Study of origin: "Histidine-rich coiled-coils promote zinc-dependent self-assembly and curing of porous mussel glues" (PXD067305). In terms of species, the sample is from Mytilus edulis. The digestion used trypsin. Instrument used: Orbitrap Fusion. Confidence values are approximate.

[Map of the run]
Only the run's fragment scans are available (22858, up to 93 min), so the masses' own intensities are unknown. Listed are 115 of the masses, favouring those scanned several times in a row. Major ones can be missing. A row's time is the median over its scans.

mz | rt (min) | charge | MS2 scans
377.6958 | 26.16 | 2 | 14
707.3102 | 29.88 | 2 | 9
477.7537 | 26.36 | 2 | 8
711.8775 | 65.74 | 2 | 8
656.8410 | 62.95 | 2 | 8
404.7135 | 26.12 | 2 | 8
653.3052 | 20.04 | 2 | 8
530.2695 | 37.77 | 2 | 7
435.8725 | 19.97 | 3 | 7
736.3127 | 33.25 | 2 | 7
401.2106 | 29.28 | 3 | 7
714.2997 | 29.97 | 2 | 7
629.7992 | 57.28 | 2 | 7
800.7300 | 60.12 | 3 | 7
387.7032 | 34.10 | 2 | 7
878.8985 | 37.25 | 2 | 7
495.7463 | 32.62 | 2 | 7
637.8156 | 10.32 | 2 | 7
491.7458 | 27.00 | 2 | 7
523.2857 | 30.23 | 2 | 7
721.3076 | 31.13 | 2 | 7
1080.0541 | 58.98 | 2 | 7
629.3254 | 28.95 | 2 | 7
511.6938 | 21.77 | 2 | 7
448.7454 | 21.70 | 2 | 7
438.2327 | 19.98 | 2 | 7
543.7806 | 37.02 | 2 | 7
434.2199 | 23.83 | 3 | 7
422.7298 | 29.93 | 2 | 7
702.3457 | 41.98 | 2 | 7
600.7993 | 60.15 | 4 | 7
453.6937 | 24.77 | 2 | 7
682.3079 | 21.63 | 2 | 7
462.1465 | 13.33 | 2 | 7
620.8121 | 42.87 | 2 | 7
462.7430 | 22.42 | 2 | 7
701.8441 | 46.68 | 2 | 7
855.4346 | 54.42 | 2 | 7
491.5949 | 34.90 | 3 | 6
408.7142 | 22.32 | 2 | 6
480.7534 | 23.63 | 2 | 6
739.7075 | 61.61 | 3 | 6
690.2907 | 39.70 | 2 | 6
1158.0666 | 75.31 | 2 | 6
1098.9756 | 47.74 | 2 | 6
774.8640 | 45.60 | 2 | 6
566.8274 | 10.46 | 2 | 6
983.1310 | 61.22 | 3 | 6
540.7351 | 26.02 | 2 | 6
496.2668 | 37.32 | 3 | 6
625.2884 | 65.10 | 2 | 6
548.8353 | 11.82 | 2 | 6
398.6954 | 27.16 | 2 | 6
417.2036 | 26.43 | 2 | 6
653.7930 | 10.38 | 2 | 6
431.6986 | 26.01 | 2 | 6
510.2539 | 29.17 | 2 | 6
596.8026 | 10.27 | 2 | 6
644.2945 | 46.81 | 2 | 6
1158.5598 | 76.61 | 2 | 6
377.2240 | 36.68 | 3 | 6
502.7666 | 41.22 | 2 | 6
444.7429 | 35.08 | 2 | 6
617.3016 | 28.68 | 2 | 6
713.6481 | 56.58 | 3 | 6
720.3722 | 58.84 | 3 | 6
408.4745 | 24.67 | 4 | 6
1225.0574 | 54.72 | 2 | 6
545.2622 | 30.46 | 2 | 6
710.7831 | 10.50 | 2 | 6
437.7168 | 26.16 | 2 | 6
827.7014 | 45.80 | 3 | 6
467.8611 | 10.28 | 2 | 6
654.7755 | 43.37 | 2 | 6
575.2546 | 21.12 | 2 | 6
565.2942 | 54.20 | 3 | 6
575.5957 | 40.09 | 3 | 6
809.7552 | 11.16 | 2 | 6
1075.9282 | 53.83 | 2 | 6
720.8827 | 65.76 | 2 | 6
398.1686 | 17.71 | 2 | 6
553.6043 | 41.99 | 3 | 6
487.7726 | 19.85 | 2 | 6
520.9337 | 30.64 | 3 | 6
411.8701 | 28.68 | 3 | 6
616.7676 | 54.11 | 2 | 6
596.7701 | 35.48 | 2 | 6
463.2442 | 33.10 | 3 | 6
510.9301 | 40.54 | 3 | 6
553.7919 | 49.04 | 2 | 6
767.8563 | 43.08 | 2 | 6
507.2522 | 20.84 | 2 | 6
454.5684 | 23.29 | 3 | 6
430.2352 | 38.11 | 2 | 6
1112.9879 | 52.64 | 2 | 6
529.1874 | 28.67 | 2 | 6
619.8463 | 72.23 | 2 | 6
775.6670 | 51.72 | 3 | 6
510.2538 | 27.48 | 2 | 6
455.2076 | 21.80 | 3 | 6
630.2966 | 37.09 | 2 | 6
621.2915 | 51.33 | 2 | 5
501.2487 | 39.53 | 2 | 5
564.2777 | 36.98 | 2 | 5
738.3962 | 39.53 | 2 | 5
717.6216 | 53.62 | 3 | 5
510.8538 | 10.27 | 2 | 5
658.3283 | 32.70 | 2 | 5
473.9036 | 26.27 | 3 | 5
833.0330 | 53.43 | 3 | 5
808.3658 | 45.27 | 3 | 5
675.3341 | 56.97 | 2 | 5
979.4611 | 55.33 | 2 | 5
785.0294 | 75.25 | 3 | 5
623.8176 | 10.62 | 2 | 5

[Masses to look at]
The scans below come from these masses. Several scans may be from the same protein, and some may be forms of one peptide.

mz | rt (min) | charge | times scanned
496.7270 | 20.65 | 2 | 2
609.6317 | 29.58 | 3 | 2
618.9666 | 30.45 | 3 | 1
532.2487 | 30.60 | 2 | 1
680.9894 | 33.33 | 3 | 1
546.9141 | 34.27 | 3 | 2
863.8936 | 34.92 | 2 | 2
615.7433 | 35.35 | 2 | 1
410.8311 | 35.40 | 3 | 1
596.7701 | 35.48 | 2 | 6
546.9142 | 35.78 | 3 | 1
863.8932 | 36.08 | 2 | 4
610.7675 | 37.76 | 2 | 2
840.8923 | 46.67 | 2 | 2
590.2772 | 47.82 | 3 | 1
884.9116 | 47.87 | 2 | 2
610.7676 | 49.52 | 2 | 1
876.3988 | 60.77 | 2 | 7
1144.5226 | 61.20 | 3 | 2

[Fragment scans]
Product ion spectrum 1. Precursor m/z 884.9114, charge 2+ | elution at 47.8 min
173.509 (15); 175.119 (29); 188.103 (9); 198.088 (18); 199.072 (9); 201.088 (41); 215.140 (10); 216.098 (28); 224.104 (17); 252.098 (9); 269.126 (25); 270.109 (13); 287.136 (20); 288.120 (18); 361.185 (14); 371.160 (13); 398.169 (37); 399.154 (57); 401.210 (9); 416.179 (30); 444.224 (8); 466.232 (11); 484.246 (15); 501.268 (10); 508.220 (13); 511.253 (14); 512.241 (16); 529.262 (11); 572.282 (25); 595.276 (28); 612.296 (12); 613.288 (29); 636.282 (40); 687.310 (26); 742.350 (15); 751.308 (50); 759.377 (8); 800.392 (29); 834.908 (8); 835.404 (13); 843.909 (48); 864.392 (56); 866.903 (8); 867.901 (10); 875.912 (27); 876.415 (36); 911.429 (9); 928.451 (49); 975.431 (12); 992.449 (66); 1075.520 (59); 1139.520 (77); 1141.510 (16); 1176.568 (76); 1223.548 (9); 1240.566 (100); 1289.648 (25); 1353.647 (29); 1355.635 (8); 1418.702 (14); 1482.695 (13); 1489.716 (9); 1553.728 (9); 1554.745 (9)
Peak labels: y1 at 175.119, y3 at 361.185, y4 at 508.220, y5 at 636.282, y6 at 751.308, y7 at 864.392, y8 at 992.449, y9 at 1139.520, y10 at 1240.566, y11 at 1353.647, y12 at 1482.695, y13 at 1553.728, b2 at 216.098, b3 at 287.136, b4 at 416.179, b5 at 529.262, y4-CH4SO at 444.224, y5-CH4SO at 572.282, y6-CH4SO at 687.310, y7-CH4SO at 800.392, y8-CH4SO at 928.451, y8-NH3 at 975.431, y9-CH4SO at 1075.520, y10-CH4SO at 1176.568, y10-NH3 at 1223.548, y11-CH4SO at 1289.648, y12-CH4SO at 1418.702, b2-H2O at 198.088, b2-NH3 at 199.072, b3-H2O at 269.126, b3-NH3 at 270.109, b4-H2O at 398.169, b4-NH3 at 399.154, b5-H2O at 511.253, b5-NH3 at 512.241, b6-H2O at 612.296, b6-NH3 at 613.288, b7-H2O at 759.377, a2 at 188.103, a5 at 501.268, precursor-H2O++ at 875.912, int. AE at 201.088, int. LT at 215.140, int. SAE at 288.120, precursor-H2O++ isotope at 876.415
Hits:
1. QSAELTFQLDQM[Oxidation]ADR [confident, 99%]

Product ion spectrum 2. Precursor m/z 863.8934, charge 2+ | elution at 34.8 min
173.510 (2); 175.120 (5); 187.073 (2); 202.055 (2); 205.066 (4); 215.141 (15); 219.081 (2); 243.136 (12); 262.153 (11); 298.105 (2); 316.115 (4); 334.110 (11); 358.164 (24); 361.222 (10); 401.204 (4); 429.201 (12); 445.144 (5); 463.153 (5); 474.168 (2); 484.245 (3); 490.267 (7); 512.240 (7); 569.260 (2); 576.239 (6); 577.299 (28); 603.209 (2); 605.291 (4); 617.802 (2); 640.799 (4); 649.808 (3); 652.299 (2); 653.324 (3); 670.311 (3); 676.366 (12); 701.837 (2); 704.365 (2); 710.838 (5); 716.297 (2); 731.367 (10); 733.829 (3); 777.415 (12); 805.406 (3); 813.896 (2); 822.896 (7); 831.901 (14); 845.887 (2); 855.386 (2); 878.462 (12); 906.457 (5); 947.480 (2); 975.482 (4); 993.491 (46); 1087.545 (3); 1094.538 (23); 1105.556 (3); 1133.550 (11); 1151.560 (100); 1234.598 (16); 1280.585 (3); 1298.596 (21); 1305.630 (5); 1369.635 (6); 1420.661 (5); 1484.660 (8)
Peak labels: y1 at 175.120, y2 at 262.153, y3 at 361.222, y4 at 490.267, y5 at 577.299, y6 at 676.366, y7 at 777.415, y8 at 878.462, y9 at 993.491, y10 at 1094.538, y11 at 1151.560, y12 at 1298.596, y12++ at 649.808, y13 at 1369.635, y14 at 1484.660, b2 at 243.136, b3 at 358.164, b4 at 429.201, b5 at 576.239, y9-H2O at 975.482, y11-H2O at 1133.550, y12-CH4SO at 1234.598, y12-H2O at 1280.585, y12-CH4SO++ at 617.802, y12-H2O++ at 640.799, y13-CH4SO at 1305.630, y14-CH4SO at 1420.661, y14-H2O++ at 733.829, b5-CH4SO at 512.240, b6-CH4SO at 569.260, b7-CH4SO at 670.311, b7-H2O at 716.297, a2 at 215.141, a4 at 401.204, precursor-CH4SO++ at 831.901, precursor-NH3++ at 855.386, int. DA at 187.073, int. M[Oxidation]G at 205.066, int. AM[Oxidation] at 219.081, int. EDA-H2O at 298.105, int. EDA at 316.115, int. DAM[Oxidation] at 334.110, int. EDAM[Oxidation] at 463.153
Hits:
1. LEDAM[Oxidation]GTS[Formyl]TTVSEVSR [tentative, 50%]
2. LEDAM[Oxidation]GTST[Formyl]TVSEVSR [doubtful, 30%]
3. LEDAM[Oxidation]GTSTT[Formyl]VSEVSR [doubtful, 5%]

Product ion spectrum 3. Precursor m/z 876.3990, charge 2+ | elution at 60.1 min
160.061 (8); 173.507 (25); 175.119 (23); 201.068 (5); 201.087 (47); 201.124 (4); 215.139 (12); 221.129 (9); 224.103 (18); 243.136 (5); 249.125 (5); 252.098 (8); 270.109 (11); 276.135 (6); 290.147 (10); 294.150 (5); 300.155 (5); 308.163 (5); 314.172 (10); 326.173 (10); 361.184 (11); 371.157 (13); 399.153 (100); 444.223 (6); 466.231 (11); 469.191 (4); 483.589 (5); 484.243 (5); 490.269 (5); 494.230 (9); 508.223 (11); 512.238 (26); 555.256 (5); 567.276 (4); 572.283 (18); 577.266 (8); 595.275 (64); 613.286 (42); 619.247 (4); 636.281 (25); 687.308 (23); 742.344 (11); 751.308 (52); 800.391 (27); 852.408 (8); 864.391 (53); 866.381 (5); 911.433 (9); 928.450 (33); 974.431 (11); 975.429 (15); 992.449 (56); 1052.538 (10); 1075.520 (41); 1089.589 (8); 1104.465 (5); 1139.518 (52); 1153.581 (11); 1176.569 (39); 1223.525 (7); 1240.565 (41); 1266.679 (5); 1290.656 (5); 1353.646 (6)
Against scan 1, this peptide measures about 17.02 Da lighter. The peaks in common include that scan's y4, y5, y6, y7, y8, y9, y10 and y11. Moved by the same mass: that scan's b3 to 270.109, b4 to 399.153, b5 to 512.238.
Peak labels: y1 at 175.119, y2 at 290.147, y3 at 361.184, y4 at 508.223, y5 at 636.281, y6 at 751.308, y7 at 864.391, y8 at 992.449, y9 at 1139.518, y10 at 1240.565, y11 at 1353.646, b3 at 270.109, b4 at 399.153, b5 at 512.238, b6 at 613.286, y4-CH4SO at 444.223, y5-CH4SO at 572.283, y5-NH3 at 619.247, y6-CH4SO at 687.308, y7-CH4SO at 800.391, y8-CH4SO at 928.450, y8-H2O at 974.431, y8-NH3 at 975.429, y9-CH4SO at 1075.520, y10-CH4SO at 1176.569, b3-H2O at 252.098, b5-H2O at 494.230, b6-H2O at 595.275, b7-H2O at 742.344, a4 at 371.157, a5 at 484.243, int. AE at 201.087, int. LT at 215.139, int. TF-CO at 221.129, int. EL at 243.136, int. TF at 249.125, int. FQ at 276.135, int. AEL at 314.172, int. LTFQ at 490.269
Hits:
1. [Gln->pyro-Glu]-QSAELTFQLDQM[Oxidation]ADR [confident, 99%]

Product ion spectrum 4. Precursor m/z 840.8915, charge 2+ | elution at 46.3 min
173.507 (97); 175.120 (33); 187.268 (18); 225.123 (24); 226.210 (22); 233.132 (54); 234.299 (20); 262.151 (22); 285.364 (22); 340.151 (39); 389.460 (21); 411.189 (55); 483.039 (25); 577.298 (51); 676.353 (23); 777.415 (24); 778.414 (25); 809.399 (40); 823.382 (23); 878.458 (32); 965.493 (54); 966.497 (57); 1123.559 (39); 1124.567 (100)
Peak labels: y1 at 175.120, y2 at 262.151, y5 at 577.298, y6 at 676.353, y7 at 777.415, y8 at 878.458, y9 at 965.493, y11 at 1123.559, b2 at 225.123, b3 at 340.151, b4 at 411.189, y9 isotope at 966.497
Hits:
1. LE[Dehydrated]DAM[Oxidation]GTSTTVSEVSR [leaning, 80%]
2. LED[Dehydrated]AM[Oxidation]GTSTTVSEVSR [doubtful, 5%]

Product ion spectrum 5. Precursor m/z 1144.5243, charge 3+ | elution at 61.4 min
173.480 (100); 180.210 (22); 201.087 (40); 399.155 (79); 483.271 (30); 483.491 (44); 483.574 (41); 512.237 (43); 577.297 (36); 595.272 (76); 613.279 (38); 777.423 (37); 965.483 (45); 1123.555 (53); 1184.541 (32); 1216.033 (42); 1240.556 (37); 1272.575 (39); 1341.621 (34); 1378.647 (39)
Relative to scan 3, the neutral mass is about 1679.77 Da heavier. Recurring here: that scan's b4, b5 and b6.
Peak labels: y5 at 577.297, y7 at 777.423, y9 at 965.483, y11 at 1123.555, y13 at 1341.621, y22++ at 1216.033, y23++ at 1272.575, b4 at 399.155, b5 at 512.237, b6 at 613.279, b6-H2O at 595.272, int. AE at 201.087
Hits:
1. [Gln->pyro-Glu]-QSAELTFQLDQM[Oxidation]ADRLEDAM[Oxidation]GTSTTVSEVSR [fairly confident, 90%]

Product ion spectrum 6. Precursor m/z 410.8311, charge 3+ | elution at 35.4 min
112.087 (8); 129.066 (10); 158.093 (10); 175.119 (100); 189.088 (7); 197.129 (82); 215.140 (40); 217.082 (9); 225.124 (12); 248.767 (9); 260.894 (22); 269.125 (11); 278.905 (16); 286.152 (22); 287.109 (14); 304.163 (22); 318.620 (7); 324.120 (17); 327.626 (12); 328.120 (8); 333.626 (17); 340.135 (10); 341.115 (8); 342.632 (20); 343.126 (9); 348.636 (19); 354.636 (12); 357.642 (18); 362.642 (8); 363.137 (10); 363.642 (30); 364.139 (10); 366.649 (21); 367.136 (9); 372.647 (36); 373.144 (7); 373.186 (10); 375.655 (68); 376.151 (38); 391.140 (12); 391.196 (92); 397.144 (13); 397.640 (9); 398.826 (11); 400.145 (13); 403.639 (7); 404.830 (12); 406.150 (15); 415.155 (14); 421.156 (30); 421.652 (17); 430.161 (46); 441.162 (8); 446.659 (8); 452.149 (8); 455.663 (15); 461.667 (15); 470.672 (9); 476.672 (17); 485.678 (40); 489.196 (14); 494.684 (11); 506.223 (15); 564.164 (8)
Peak labels: y1 at 175.119, y2 at 304.163, y3 at 391.196, y6++ at 372.647, y7++ at 430.161, y7+++ at 287.109, y8++ at 494.684, y1-NH3 at 158.093, y2-H2O at 286.152, y3-H2O at 373.186, y6-H2O++ at 363.642, y7-H2O++ at 421.156, y7-NH3++ at 421.652, y8-H2O++ at 485.678, b2-H2O at 225.124, a2 at 215.140, precursor-H2O+++ at 404.830, int. SE-CO at 189.088, int. SE at 217.082, Imm-R-NH3 at 112.087
Hits:
1. ELEDSLDSER + a calcium ion in place of two protons (+37.947 Da) (site open) [fairly confident, 90%]

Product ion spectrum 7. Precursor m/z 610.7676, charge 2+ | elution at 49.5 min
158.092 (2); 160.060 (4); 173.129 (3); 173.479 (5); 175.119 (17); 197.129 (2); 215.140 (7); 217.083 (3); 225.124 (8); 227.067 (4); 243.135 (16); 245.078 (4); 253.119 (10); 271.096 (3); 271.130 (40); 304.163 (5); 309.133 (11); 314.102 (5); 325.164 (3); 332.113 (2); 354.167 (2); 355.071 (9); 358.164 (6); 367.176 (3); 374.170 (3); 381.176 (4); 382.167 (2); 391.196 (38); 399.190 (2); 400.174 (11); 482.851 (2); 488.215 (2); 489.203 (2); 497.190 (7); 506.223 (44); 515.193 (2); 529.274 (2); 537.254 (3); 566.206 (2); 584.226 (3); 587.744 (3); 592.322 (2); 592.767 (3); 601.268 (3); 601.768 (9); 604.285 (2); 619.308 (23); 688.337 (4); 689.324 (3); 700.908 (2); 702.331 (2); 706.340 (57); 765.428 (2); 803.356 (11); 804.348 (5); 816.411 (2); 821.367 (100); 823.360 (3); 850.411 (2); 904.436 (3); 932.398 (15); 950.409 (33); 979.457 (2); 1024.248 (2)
Against scan 6, the neutral mass is about 9.95 Da lighter. Recurring here: scan 6's y1, y2 and y3.
Peak labels: y1 at 175.119, y2 at 304.163, y3 at 391.196, y4 at 506.223, y5 at 619.308, y6 at 706.340, y7 at 821.367, y8 at 950.409, b2 at 271.130, b3 at 400.174, y1-NH3 at 158.092, y3-NH3 at 374.170, y4-H2O at 488.215, y7-H2O at 803.356, y7-NH3 at 804.348, y8-H2O at 932.398, b2-H2O at 253.119, b3-H2O at 382.167, b4-H2O at 497.190, b5-H2O at 584.226, a2 at 243.135, precursor-H2O++ at 601.768, int. SE at 217.083, int. ED-H2O at 227.067, int. ED at 245.078, int. EDS-H2O at 314.102, int. EDS at 332.113, int. LED at 358.164
Hits:
1. [Formyl]-ELEDSLDSER [leaning, 80%]
2. none of these [doubtful, 20%]

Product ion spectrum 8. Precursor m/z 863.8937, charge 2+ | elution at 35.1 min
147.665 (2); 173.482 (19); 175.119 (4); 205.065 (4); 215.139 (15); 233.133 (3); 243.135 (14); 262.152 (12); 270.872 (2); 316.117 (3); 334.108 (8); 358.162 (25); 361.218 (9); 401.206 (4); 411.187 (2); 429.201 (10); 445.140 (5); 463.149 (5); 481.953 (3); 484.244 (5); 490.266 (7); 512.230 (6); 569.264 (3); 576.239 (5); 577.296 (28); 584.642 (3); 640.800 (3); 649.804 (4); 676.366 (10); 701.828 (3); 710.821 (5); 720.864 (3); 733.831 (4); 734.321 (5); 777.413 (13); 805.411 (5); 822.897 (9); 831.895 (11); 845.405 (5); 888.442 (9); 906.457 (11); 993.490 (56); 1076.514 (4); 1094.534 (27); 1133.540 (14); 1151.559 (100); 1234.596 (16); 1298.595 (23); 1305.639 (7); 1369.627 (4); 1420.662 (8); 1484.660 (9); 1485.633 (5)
Peak labels: y1 at 175.119, y2 at 262.152, y3 at 361.218, y4 at 490.266, y5 at 577.296, y6 at 676.366, y7 at 777.413, y8 at 906.457, y9 at 993.490, y10 at 1094.534, y11 at 1151.559, y12 at 1298.595, y12++ at 649.804, y13 at 1369.627, y14 at 1484.660, b2 at 243.135, b3 at 358.162, b4 at 429.201, b5 at 576.239, y8-H2O at 888.442, y11-H2O at 1133.540, y12-CH4SO at 1234.596, y12-H2O++ at 640.800, y13-CH4SO at 1305.639, y14-CH4SO at 1420.662, y14-H2O++ at 733.831, y14-NH3++ at 734.321, b4-H2O at 411.187, a2 at 215.139, a4 at 401.206, precursor-CH4SO++ at 831.895, int. M[Oxidation]G at 205.065, int. EDA at 316.117, int. DAM[Oxidation] at 334.108, int. EDAM[Oxidation] at 463.149
Hits:
1. LEDAM[Oxidation]GTST[Formyl]TVSEVSR [tentative, 55%]
2. LEDAM[Oxidation]GTSTT[Formyl]VSEVSR [doubtful, 35%]

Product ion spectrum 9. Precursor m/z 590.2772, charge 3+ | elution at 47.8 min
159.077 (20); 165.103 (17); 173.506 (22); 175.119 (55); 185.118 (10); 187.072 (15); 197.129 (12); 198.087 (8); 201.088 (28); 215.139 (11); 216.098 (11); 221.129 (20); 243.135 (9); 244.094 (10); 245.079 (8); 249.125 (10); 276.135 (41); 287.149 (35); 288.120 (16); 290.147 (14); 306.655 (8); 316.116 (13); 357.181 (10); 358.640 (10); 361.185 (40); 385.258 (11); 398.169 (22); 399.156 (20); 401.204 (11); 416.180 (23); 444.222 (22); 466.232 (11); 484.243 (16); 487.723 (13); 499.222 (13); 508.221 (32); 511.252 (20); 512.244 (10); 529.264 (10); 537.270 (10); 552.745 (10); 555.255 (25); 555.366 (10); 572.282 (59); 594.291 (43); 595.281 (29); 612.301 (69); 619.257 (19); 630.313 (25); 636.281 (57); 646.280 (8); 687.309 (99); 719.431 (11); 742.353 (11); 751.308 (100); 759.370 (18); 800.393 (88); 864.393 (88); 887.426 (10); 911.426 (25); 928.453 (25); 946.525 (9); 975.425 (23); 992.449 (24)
Same neutral mass as scan 1, in a different charge state and at about the same time. The peaks in common include that scan's b5, y1, y3, y4, y5, y6, y7 and y8.
Peak labels: y1 at 175.119, y2 at 290.147, y3 at 361.185, y4 at 508.221, y5 at 636.281, y6 at 751.308, y7 at 864.393, y8 at 992.449, b2 at 216.098, b4 at 416.180, b5 at 529.264, b6 at 630.313, y4-CH4SO at 444.222, y5-CH4SO at 572.282, y5-NH3 at 619.257, y6-CH4SO at 687.309, y7-CH4SO at 800.393, y8-CH4SO at 928.453, y8-NH3 at 975.425, y8-H2O++ at 487.723, b2-H2O at 198.087, b4-H2O at 398.169, b4-NH3 at 399.156, b5-H2O at 511.252, b6-H2O at 612.301, b7-H2O at 759.370, b8-H2O at 887.426, int. SA at 159.077, int. AD at 187.072, int. LT-H2O at 197.129, int. AE at 201.088, int. LT at 215.139, int. TF-CO at 221.129, int. EL at 243.135, int. DQ at 244.094, int. TF at 249.125, int. FQ at 276.135, int. SAE at 288.120, int. QLD at 357.181, int. SAEL at 401.204
Hits:
1. QSAELTFQLDQM[Oxidation]ADR [confident, 99%]

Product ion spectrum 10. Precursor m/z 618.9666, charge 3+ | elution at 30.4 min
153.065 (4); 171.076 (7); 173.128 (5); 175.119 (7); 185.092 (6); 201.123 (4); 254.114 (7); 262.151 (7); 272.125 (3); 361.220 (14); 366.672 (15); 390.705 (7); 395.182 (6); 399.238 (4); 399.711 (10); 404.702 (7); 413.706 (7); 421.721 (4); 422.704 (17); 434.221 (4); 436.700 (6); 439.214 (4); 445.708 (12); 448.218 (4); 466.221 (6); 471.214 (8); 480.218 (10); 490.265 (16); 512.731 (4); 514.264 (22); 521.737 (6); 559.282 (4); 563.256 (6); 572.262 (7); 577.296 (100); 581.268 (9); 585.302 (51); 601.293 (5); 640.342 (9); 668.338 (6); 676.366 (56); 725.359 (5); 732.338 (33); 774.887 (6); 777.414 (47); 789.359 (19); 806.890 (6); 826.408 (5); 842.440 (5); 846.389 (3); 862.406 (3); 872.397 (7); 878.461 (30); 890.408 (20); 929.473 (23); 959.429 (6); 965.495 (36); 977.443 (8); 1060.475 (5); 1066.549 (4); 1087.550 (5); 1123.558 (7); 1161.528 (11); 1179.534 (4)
Compared with scan 5, the neutral mass is about 1576.67 Da lighter. Recurring here: scan 5's y5, y7, y9 and y11.
Peak labels: y1 at 175.119, y2 at 262.151, y3 at 361.220, y4 at 490.265, y5 at 577.296, y6 at 676.366, y7 at 777.414, y8 at 878.461, y9 at 965.495, y10 at 1066.549, y11 at 1123.558, b3 at 399.238, b4 at 514.264, b5 at 585.302, b6 at 732.338, b6++ at 366.672, b7 at 789.359, b7++ at 395.182, b8 at 890.408, b8++ at 445.708, b9 at 977.443, b11 at 1179.534, y5-H2O at 559.282, b6-CH4SO at 668.338, b7-CH4SO at 725.359, b8-CH4SO at 826.408, b8-H2O at 872.397, b8-H2O++ at 436.700, b9-H2O at 959.429, b9-H2O++ at 480.218, b10-H2O at 1060.475, b11-H2O at 1161.528, b11-H2O++ at 581.268, int. TV-CO at 173.128, int. TV at 201.123
Hits:
1. RLEDAM[Oxidation]GTSTTVSEVSR [confident, 99%]

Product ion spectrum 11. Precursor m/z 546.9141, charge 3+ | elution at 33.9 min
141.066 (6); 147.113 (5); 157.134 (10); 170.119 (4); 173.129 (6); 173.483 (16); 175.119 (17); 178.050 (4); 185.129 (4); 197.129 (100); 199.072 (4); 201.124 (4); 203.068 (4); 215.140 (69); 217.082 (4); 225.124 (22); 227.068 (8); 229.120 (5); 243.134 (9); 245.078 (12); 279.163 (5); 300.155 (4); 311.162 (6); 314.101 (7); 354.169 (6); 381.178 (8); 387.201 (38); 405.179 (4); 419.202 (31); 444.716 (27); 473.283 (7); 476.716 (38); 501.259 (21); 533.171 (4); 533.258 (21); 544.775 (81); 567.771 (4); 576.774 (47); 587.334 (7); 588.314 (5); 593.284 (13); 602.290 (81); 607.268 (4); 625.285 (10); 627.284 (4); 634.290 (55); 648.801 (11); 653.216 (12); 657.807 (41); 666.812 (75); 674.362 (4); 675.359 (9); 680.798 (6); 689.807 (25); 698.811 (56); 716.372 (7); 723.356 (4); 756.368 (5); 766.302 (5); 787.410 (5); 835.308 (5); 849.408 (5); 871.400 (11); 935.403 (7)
Relative to scan 6, the neutral mass is about 408.25 Da heavier. Recurring here: scan 6's y1. Moved by the same mass, divided by the ion's charge: that scan's y6++ to 576.774 (y9++ here), y7++ to 634.290 (y10++ here), y8++ to 698.811 (y11++ here).
Peak labels: y1 at 175.119, y4++ at 311.162, y6++ at 419.202, y7++ at 476.716, y8++ at 533.258, y9++ at 576.774, y10++ at 634.290, y11++ at 698.811, b2 at 243.134, y4-CH4SO++ at 279.163, y6-CH4SO++ at 387.201, y7-NH3 at 935.403, y7-CH4SO++ at 444.716, y8-CH4SO++ at 501.259, y9-CH4SO++ at 544.775, y9-H2O++ at 567.771, y10-CH4SO++ at 602.290, y10-H2O++ at 625.285, y11-CH4SO++ at 666.812, y11-H2O++ at 689.807, b2-H2O at 225.124, b3-H2O at 354.169, a2 at 215.140
Hits:
1. ELEDSLDSERE[Methyl]M[Oxidation]R [leaning, 65%]
2. ELEDSLDSE[Methyl]REM[Oxidation]R [doubtful, 15%]
3. ELEDSLDSER[Methyl]EM[Oxidation]R [doubtful, 10%]

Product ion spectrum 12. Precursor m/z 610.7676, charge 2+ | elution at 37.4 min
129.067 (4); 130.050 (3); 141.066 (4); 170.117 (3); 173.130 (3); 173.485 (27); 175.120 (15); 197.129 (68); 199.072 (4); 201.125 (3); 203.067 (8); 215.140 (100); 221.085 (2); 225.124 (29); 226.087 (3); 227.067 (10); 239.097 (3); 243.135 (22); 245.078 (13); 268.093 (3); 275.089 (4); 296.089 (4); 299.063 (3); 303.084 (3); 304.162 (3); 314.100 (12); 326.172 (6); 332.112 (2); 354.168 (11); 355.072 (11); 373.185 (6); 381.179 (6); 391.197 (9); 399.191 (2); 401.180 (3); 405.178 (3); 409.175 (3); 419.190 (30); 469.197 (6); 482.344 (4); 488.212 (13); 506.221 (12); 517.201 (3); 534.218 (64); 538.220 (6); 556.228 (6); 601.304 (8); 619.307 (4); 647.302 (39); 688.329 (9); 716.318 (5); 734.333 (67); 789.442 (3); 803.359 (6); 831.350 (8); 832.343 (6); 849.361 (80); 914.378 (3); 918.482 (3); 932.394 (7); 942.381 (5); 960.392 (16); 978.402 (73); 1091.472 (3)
Peak labels: y1 at 175.120, y2 at 304.162, y3 at 419.190, y4 at 534.218, y5 at 647.302, y6 at 734.333, y7 at 849.361, y8 at 978.402, b2 at 243.135, y3-H2O at 401.180, y6-H2O at 716.318, y7-H2O at 831.350, y8-H2O at 960.392, b2-H2O at 225.124, b3-H2O at 354.168, b4-H2O at 469.197, b5-H2O at 556.228, a2 at 215.140, int. SL-CO at 173.130, int. SL at 201.125, int. DS at 203.067, int. ED-H2O at 227.067, int. ED at 245.078, int. EDS-H2O at 314.100, int. EDS at 332.112
Hits:
1. ELEDSLDS[Formyl]ER [fairly confident, 90%]

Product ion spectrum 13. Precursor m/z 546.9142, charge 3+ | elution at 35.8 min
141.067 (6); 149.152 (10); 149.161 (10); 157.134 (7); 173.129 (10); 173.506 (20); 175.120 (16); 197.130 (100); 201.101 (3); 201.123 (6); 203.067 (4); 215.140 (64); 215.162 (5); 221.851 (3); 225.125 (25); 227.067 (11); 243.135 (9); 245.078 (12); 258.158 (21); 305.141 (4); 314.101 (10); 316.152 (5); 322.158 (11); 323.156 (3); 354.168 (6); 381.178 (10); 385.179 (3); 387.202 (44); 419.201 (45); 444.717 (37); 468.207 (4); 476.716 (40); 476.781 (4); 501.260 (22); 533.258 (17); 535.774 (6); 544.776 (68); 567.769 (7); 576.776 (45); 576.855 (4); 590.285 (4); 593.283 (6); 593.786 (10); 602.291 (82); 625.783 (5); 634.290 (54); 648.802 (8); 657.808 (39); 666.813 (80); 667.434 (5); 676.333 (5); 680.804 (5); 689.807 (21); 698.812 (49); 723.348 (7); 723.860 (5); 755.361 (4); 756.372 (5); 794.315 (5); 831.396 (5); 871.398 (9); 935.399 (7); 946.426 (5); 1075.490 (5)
Compared with scan 6, this peptide measures about 408.25 Da heavier. Shared peaks include that scan's y1. Moved by the same mass, divided by the ion's charge: that scan's y6++ to 576.776 (y9++ here), y7++ to 634.290 (y10++ here), y8++ to 698.812 (y11++ here).
Peak labels: y1 at 175.120, y2 at 322.158, y6++ at 419.201, y7++ at 476.716, y8++ at 533.258, y9++ at 576.776, y10++ at 634.290, y11++ at 698.812, y12++ at 755.361, b2 at 243.135, y2-CH4SO at 258.158, y3-CH4SO at 387.202, y4-NH3 at 590.285, y7-NH3 at 935.399, y7-CH4SO++ at 444.717, y7-NH3++ at 468.207, y8-CH4SO++ at 501.260, y9-CH4SO++ at 544.776, y9-H2O++ at 567.769, y10-CH4SO++ at 602.291, y10-NH3++ at 625.783, y11-CH4SO++ at 666.813, y11-H2O++ at 689.807, b2-H2O at 225.125, b3-H2O at 354.168, a2 at 215.140, int. DSL at 316.152
Hits:
1. ELEDSLDSE[Methyl]REM[Oxidation]R [tentative, 55%]
2. ELEDSLDSERE[Methyl]M[Oxidation]R [doubtful, 25%]
3. none of these [doubtful, 20%]

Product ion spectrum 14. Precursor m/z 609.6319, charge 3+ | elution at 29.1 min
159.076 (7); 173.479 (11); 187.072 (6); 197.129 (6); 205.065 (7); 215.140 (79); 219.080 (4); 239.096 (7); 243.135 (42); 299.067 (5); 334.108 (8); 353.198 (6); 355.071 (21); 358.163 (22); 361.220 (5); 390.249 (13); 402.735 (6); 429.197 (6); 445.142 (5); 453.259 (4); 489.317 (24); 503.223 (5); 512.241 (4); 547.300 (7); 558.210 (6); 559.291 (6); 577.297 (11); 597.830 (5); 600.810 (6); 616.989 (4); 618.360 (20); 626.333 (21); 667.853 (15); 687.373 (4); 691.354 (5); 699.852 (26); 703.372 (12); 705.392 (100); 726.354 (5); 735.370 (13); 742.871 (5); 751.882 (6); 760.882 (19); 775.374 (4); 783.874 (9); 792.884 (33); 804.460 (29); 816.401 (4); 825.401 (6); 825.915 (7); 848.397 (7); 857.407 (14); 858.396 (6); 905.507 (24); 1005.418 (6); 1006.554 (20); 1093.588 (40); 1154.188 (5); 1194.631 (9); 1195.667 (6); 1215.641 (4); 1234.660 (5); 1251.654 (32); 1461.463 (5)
Peak labels: y3 at 390.249, y4 at 489.317, y5 at 618.360, y6 at 705.392, y6++ at 353.198, y7 at 804.460, y7++ at 402.735, y8 at 905.507, y8++ at 453.259, y9 at 1006.554, y10 at 1093.588, y10++ at 547.300, y11 at 1194.631, y11++ at 597.830, y12 at 1251.654, y12++ at 626.333, y13++ at 699.852, y14++ at 735.370, y15++ at 792.884, y16++ at 857.407, b2 at 243.135, b3 at 358.163, b4 at 429.197, y6-H2O at 687.373, y13-CH4SO++ at 667.853, y14-CH4SO++ at 703.372, y15-CH4SO++ at 760.882, y15-H2O++ at 783.874, y16-CH4SO++ at 825.401, y16-H2O++ at 848.397, b5-CH4SO at 512.241, b10-H2O at 1005.418, a2 at 215.140, int. GT at 159.076, int. DA at 187.072, int. M[Oxidation]G at 205.065, int. AM[Oxidation] at 219.080, int. DAM[Oxidation] at 334.108
Hits:
1. LEDAM[Oxidation]GTSTTVSEVSRK [confident, 99%]

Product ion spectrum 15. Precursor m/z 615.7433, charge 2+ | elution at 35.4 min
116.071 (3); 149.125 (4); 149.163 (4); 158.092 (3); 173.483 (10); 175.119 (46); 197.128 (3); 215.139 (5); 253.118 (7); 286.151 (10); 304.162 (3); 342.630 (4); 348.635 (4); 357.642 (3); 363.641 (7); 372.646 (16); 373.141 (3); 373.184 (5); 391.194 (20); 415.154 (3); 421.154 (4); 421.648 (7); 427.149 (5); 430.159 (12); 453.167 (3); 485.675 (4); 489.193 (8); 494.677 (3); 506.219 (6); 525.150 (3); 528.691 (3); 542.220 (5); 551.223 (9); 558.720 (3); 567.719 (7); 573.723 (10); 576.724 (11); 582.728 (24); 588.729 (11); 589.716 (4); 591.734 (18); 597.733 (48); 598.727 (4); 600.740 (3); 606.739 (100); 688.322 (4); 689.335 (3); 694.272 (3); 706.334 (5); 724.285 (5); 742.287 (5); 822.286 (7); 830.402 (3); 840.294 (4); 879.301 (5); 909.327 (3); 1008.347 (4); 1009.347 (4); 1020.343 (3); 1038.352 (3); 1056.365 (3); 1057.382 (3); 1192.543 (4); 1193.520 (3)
The same neutral mass as scan 6, in a different charge state and at about the same time. A modification may sit on another residue here, which would move the fragments between the two sites. Recurring here: that scan's y1, y2, y3 and y8++.
Peak labels: y1 at 175.119, y2 at 304.162, y3 at 391.194, y4 at 506.219, y6 at 706.334, y8++ at 494.677, y9++ at 551.223, b4 at 525.150, b7 at 840.294, b9 at 1056.365, y1-NH3 at 158.092, y2-H2O at 286.151, y3-H2O at 373.184, y4-NH3 at 489.193, y6-H2O at 688.322, y8-H2O++ at 485.675, y9-H2O++ at 542.220, b7-H2O at 822.286, b9-H2O at 1038.352, a2 at 215.139, precursor-H2O++ at 606.739
Hits:
1. ELEDSLDSER and a calcium ion in place of two protons (+37.947 Da), position not fixed by the fragments [fairly confident, 90%]

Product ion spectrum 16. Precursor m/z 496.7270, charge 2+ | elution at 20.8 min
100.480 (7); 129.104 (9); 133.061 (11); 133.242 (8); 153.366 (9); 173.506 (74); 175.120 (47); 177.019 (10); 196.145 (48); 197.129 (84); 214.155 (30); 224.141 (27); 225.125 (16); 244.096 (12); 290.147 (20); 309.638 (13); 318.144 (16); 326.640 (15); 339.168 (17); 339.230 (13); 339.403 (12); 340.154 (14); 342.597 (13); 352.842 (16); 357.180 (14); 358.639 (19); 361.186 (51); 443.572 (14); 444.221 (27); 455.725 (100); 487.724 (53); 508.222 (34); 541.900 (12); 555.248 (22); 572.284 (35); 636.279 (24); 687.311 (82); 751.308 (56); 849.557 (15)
Relative to scan 1, this peptide measures about 776.37 Da lighter. The peaks in common include that scan's y1, y3, y4, y5 and y6.
Peak labels: y1 at 175.120, y2 at 290.147, y3 at 361.186, y4 at 508.222, y5 at 636.279, y6 at 751.308, b3 at 357.180, y4-CH4SO at 444.221, y5-CH4SO at 572.284, y5-H2O++ at 309.638, y6-CH4SO at 687.311, b2-H2O at 224.141, b2-NH3 at 225.125, b3-H2O at 339.168, b3-NH3 at 340.154, a2 at 214.155, precursor-H2O++ at 487.724
Hits:
1. QLDQM[Oxidation]ADR [confident, 99%]

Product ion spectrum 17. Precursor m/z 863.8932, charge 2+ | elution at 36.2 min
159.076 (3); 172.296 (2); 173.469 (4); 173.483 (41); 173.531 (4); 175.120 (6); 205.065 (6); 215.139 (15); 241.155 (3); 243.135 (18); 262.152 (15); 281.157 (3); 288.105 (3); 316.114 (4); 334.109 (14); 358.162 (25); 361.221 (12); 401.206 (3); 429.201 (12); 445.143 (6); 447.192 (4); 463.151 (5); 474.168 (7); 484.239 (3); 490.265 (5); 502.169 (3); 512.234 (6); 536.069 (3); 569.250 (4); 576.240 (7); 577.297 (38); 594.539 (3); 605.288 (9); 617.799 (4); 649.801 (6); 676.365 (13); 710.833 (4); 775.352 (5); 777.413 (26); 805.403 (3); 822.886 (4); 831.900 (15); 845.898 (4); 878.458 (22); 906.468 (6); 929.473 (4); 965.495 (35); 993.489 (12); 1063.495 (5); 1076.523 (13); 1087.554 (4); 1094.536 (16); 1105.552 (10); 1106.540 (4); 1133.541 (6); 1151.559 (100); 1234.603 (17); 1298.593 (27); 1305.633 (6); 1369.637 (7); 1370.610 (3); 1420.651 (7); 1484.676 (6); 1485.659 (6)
Peak labels: y1 at 175.120, y2 at 262.152, y3 at 361.221, y4 at 490.265, y5 at 577.297, y6 at 676.365, y7 at 777.413, y8 at 878.458, y9 at 993.489, y10 at 1094.536, y11 at 1151.559, y12 at 1298.593, y12++ at 649.801, y13 at 1369.637, b2 at 243.135, b3 at 358.162, b4 at 429.201, b5 at 576.240, y10-H2O at 1076.523, y11-H2O at 1133.541, y12-CH4SO at 1234.603, y12-CH4SO++ at 617.799, y13-CH4SO at 1305.633, b5-CH4SO at 512.234, a2 at 215.139, a4 at 401.206, precursor-CH4SO++ at 831.900, int. GT at 159.076, int. M[Oxidation]G at 205.065, int. EDA at 316.114, int. DAM[Oxidation] at 334.109, int. EDAM[Oxidation] at 463.151
Hits:
1. LEDAM[Oxidation]GTS[Formyl]TTVSEVSR [tentative, 45%]
2. LEDAM[Oxidation]GT[Formyl]STTVSEVSR [doubtful, 35%]
3. LEDAM[Oxidation]GTST[Formyl]TVSEVSR [doubtful, 10%]

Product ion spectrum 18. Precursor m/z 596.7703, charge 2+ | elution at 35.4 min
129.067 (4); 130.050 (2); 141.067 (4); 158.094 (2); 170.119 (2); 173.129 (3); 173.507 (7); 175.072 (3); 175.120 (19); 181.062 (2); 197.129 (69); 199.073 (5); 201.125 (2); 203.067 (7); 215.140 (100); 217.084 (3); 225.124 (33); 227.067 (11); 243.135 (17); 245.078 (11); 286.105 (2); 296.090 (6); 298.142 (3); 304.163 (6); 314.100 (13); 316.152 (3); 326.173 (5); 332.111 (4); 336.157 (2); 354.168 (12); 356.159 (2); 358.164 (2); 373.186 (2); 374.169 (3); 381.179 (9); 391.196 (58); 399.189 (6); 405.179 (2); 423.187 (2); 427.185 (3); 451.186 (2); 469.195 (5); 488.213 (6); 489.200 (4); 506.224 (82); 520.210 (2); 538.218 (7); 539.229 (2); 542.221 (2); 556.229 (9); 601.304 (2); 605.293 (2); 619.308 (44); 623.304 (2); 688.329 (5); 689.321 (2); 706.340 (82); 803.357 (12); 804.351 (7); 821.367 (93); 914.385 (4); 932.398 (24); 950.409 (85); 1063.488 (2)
Against scan 12, this peptide measures about 27.99 Da lighter. Shared peaks include scan 12's b2, y1 and y2. Shifted by that mass: scan 12's y3 to 391.196, y4 to 506.224, y5 to 619.308, y6 to 706.340, y7 to 821.367.
Peak labels: y1 at 175.120, y2 at 304.163, y3 at 391.196, y4 at 506.224, y5 at 619.308, y6 at 706.340, y7 at 821.367, y8 at 950.409, y9 at 1063.488, b2 at 243.135, y1-NH3 at 158.094, y3-H2O at 373.186, y3-NH3 at 374.169, y4-H2O at 488.213, y4-NH3 at 489.200, y6-H2O at 688.329, y7-H2O at 803.357, y8-H2O at 932.398, b2-H2O at 225.124, b3-H2O at 354.168, b4-H2O at 469.195, b5-H2O at 556.229, a2 at 215.140, int. SL-CO at 173.129, int. DS-CO at 175.072, int. SE-H2O at 199.073, int. SL at 201.125, int. DS at 203.067, int. SE at 217.084, int. ED-H2O at 227.067, int. ED at 245.078, int. DSL-H2O at 298.142, int. EDS-H2O at 314.100, int. DSL at 316.152, int. EDS at 332.111, int. LED at 358.164
Hits:
1. ELEDSLDSER [confident, 99%]

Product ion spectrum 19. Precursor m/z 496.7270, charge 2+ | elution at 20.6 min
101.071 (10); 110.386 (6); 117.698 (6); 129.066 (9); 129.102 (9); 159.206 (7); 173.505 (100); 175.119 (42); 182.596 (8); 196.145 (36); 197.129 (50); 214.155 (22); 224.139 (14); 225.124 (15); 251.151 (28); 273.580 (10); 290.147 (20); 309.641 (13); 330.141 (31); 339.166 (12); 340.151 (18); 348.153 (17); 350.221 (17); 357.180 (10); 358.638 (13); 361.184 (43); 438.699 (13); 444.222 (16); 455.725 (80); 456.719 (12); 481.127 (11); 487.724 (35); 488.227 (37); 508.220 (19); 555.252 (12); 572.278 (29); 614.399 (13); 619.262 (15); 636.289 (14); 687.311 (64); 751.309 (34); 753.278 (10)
Same precursor as scan 16 and at about the same time. Recurring here: that scan's b3, y1, y2, y3, y4 and y6.
Peak labels: y1 at 175.119, y2 at 290.147, y3 at 361.184, y4 at 508.220, y6 at 751.309, b3 at 357.180, y4-CH4SO at 444.222, y5-CH4SO at 572.278, y5-H2O++ at 309.641, y6-CH4SO at 687.311, b2-H2O at 224.139, b2-NH3 at 225.124, b3-H2O at 339.166, b3-NH3 at 340.151, a1 at 101.071, a2 at 214.155, precursor-H2O++ at 487.724, precursor-H2O++ isotope at 488.227
Hits:
1. QLDQM[Oxidation]ADR [confident, 99%]

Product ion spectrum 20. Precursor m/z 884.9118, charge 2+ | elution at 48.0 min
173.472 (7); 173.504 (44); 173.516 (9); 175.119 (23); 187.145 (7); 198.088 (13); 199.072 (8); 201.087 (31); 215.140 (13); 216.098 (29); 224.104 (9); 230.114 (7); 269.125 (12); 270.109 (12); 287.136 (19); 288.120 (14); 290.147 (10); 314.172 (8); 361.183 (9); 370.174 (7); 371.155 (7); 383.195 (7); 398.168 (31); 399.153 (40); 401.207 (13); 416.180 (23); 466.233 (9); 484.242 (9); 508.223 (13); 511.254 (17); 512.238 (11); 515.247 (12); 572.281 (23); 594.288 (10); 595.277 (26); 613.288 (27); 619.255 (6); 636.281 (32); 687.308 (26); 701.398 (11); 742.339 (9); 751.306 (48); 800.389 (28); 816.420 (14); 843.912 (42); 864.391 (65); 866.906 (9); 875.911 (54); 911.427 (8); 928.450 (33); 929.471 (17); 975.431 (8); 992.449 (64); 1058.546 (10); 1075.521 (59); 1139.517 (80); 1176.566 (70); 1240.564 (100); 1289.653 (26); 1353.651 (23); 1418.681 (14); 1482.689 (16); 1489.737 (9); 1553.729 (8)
Same neutral mass as scan 9, at another charge and at about the same time. Recurring here: that scan's y1, y2, y3, y4, y5, y6, y7 and y8.
Peak labels: y1 at 175.119, y2 at 290.147, y3 at 361.183, y4 at 508.223, y5 at 636.281, y6 at 751.306, y7 at 864.391, y8 at 992.449, y9 at 1139.517, y10 at 1240.564, y11 at 1353.651, y12 at 1482.689, y13 at 1553.729, b2 at 216.098, b3 at 287.136, b4 at 416.180, y5-CH4SO at 572.281, y5-NH3 at 619.255, y6-CH4SO at 687.308, y7-CH4SO at 800.389, y8-CH4SO at 928.450, y8-NH3 at 975.431, y9-CH4SO at 1075.521, y10-CH4SO at 1176.566, y11-CH4SO at 1289.653, y13-CH4SO at 1489.737, b2-H2O at 198.088, b2-NH3 at 199.072, b3-H2O at 269.125, b3-NH3 at 270.109, b4-H2O at 398.168, b4-NH3 at 399.153, b5-H2O at 511.254, b5-NH3 at 512.238, b6-NH3 at 613.288, precursor-H2O++ at 875.911, int. LT-CO at 187.145, int. AE at 201.087, int. LT at 215.140, int. SAE at 288.120, int. AEL at 314.172, int. SAEL at 401.207
Hits:
1. QSAELTFQLDQM[Oxidation]ADR [confident, 99%]

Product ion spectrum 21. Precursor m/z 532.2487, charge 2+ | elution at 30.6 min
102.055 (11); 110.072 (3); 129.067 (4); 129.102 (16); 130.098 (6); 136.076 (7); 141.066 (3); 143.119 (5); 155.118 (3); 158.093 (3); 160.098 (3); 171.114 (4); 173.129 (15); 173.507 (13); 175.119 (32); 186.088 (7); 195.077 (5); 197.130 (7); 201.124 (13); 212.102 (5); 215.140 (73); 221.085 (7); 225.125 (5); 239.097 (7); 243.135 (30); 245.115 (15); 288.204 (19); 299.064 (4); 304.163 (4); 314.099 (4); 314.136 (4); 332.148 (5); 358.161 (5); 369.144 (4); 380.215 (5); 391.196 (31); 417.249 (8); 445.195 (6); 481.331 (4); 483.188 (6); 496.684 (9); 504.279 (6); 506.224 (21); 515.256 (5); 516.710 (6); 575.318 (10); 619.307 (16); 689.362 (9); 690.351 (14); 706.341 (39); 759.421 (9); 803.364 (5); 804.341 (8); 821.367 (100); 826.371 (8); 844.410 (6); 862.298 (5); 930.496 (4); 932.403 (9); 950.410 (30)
Compared with scan 18, the neutral mass is about 129.04 Da lighter. Recurring here: scan 18's y1, y2, y3, y4, y5, y6, y7 and y8.
Peak labels: y1 at 175.119, y2 at 304.163, y3 at 391.196, y4 at 506.224, y5 at 619.307, y6 at 706.341, y7 at 821.367, y8 at 950.410, b2 at 243.135, b3 at 358.161, b4 at 445.195, y1-NH3 at 158.093, y7-H2O at 803.364, y7-NH3 at 804.341, y8-H2O at 932.403, b2-H2O at 225.125, a2 at 215.140, int. SL-CO at 173.129, int. SL at 201.124, Imm-E at 102.055
Hits:
1. LEDSLDSER [confident, 99%]

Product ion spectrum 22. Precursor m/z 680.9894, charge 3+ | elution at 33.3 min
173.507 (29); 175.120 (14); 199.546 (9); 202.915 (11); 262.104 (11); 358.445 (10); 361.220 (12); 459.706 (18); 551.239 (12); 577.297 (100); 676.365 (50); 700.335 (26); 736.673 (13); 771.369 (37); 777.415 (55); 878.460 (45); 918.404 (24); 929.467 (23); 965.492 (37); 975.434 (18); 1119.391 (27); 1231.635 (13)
Compared with scan 10, this peptide measures about 186.07 Da heavier. Shared peaks include that scan's y1, y3, y5, y6, y7, y8 and y9. Shifted by that mass, divided by the ion's charge: that scan's b4 to 700.335 (b6 here), b5 to 771.369 (b7 here), b6 to 918.404 (b8 here), b6++ to 459.706 (b8++ here), b7 to 975.434 (b9 here).
Peak labels: y1 at 175.120, y3 at 361.220, y5 at 577.297, y6 at 676.365, y7 at 777.415, y8 at 878.460, y9 at 965.492, b6 at 700.335, b7 at 771.369, b8 at 918.404, b8++ at 459.706, b9 at 975.434
Hits:
1. ADRLEDAM[Oxidation]GTSTTVSEVSR [confident, 99%]

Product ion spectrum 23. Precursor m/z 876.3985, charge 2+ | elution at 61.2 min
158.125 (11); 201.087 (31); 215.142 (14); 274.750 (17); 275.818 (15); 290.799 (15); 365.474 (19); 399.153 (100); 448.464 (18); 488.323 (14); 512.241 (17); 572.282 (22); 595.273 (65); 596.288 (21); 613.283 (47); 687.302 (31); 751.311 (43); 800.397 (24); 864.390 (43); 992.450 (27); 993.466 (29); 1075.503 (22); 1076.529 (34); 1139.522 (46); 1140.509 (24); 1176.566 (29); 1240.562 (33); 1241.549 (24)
The same precursor as scan 3. Recurring here: that scan's b4, b5, b6, y6, y7, y8, y9 and y10.
Peak labels: y6 at 751.311, y7 at 864.390, y8 at 992.450, y9 at 1139.522, y10 at 1240.562, b4 at 399.153, b5 at 512.241, b6 at 613.283, y5-CH4SO at 572.282, y7-CH4SO at 800.397, y10-CH4SO at 1176.566, b6-H2O at 595.273, int. AE at 201.087, int. LT at 215.142
Hits:
1. [Gln->pyro-Glu]-QSAELTFQLDQM[Oxidation]ADR [fairly confident, 90%]

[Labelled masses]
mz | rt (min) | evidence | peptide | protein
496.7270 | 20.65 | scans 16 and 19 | QLDQM[Oxidation]ADR | Paramyosin (A0A8S3RM96)
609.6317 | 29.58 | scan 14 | LEDAM[Oxidation]GTSTTVSEVSRK | Paramyosin (A0A8S3RM96)
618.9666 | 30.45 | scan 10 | RLEDAM[Oxidation]GTSTTVSEVSR | Paramyosin (A0A8S3RM96)
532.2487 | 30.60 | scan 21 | LEDSLDSER | Paramyosin (A0A8S3RM96)
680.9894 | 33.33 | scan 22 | ADRLEDAM[Oxidation]GTSTTVSEVSR | Paramyosin (A0A8S3RM96)
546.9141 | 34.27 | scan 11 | ELEDSLDSERE[Methyl]M[Oxidation]R (site uncertain) | Paramyosin (A0A8S3RM96)
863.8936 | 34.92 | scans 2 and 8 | LEDAM[Oxidation]GTST[Formyl]TVSEVSR (site uncertain) | Paramyosin (A0A8S3RM96)
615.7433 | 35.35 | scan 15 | ELEDSLDSER with a calcium ion in place of two protons (+37.947 Da) (unlocalised) | Paramyosin (A0A8S3RM96)
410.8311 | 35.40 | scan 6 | ELEDSLDSER with a calcium ion in place of two protons (+37.947 Da) (unlocalised) | Paramyosin (A0A8S3RM96)
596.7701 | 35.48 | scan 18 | ELEDSLDSER | Paramyosin (A0A8S3RM96)
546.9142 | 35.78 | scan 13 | ELEDSLDSE[Methyl]REM[Oxidation]R (site uncertain) | Paramyosin (A0A8S3RM96)
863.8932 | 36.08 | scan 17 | LEDAM[Oxidation]GTS[Formyl]TTVSEVSR (site uncertain) | Paramyosin (A0A8S3RM96)
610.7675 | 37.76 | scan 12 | ELEDSLDS[Formyl]ER | Paramyosin (A0A8S3RM96)
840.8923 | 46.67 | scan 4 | LE[Dehydrated]DAM[Oxidation]GTSTTVSEVSR (site uncertain) | Paramyosin (A0A8S3RM96)
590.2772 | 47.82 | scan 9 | QSAELTFQLDQM[Oxidation]ADR | Paramyosin (A0A8S3RM96)
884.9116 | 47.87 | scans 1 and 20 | QSAELTFQLDQM[Oxidation]ADR | Paramyosin (A0A8S3RM96)
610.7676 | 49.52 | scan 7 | [Formyl]-ELEDSLDSER (uncertain) | Paramyosin (A0A8S3RM96), if the peptide is right
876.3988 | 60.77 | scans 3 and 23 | [Gln->pyro-Glu]-QSAELTFQLDQM[Oxidation]ADR | Paramyosin (A0A8S3RM96)
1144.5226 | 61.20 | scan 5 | [Gln->pyro-Glu]-QSAELTFQLDQM[Oxidation]ADRLEDAM[Oxidation]GTSTTVSEVSR | Paramyosin (A0A8S3RM96)

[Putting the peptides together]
- Scans 1, 2, 3, 4, 5, 6, 8, 9, 10, 11, 12, 13, 14, 15, 16, 17, 18, 19, 20, 21, 22 and 23: 10 peptides of Paramyosin (MEDL_24660, A0A8S3RM96). These scans cover residues 43-55 and 61-92 of its 869 residues. Scan 7 may belong here too.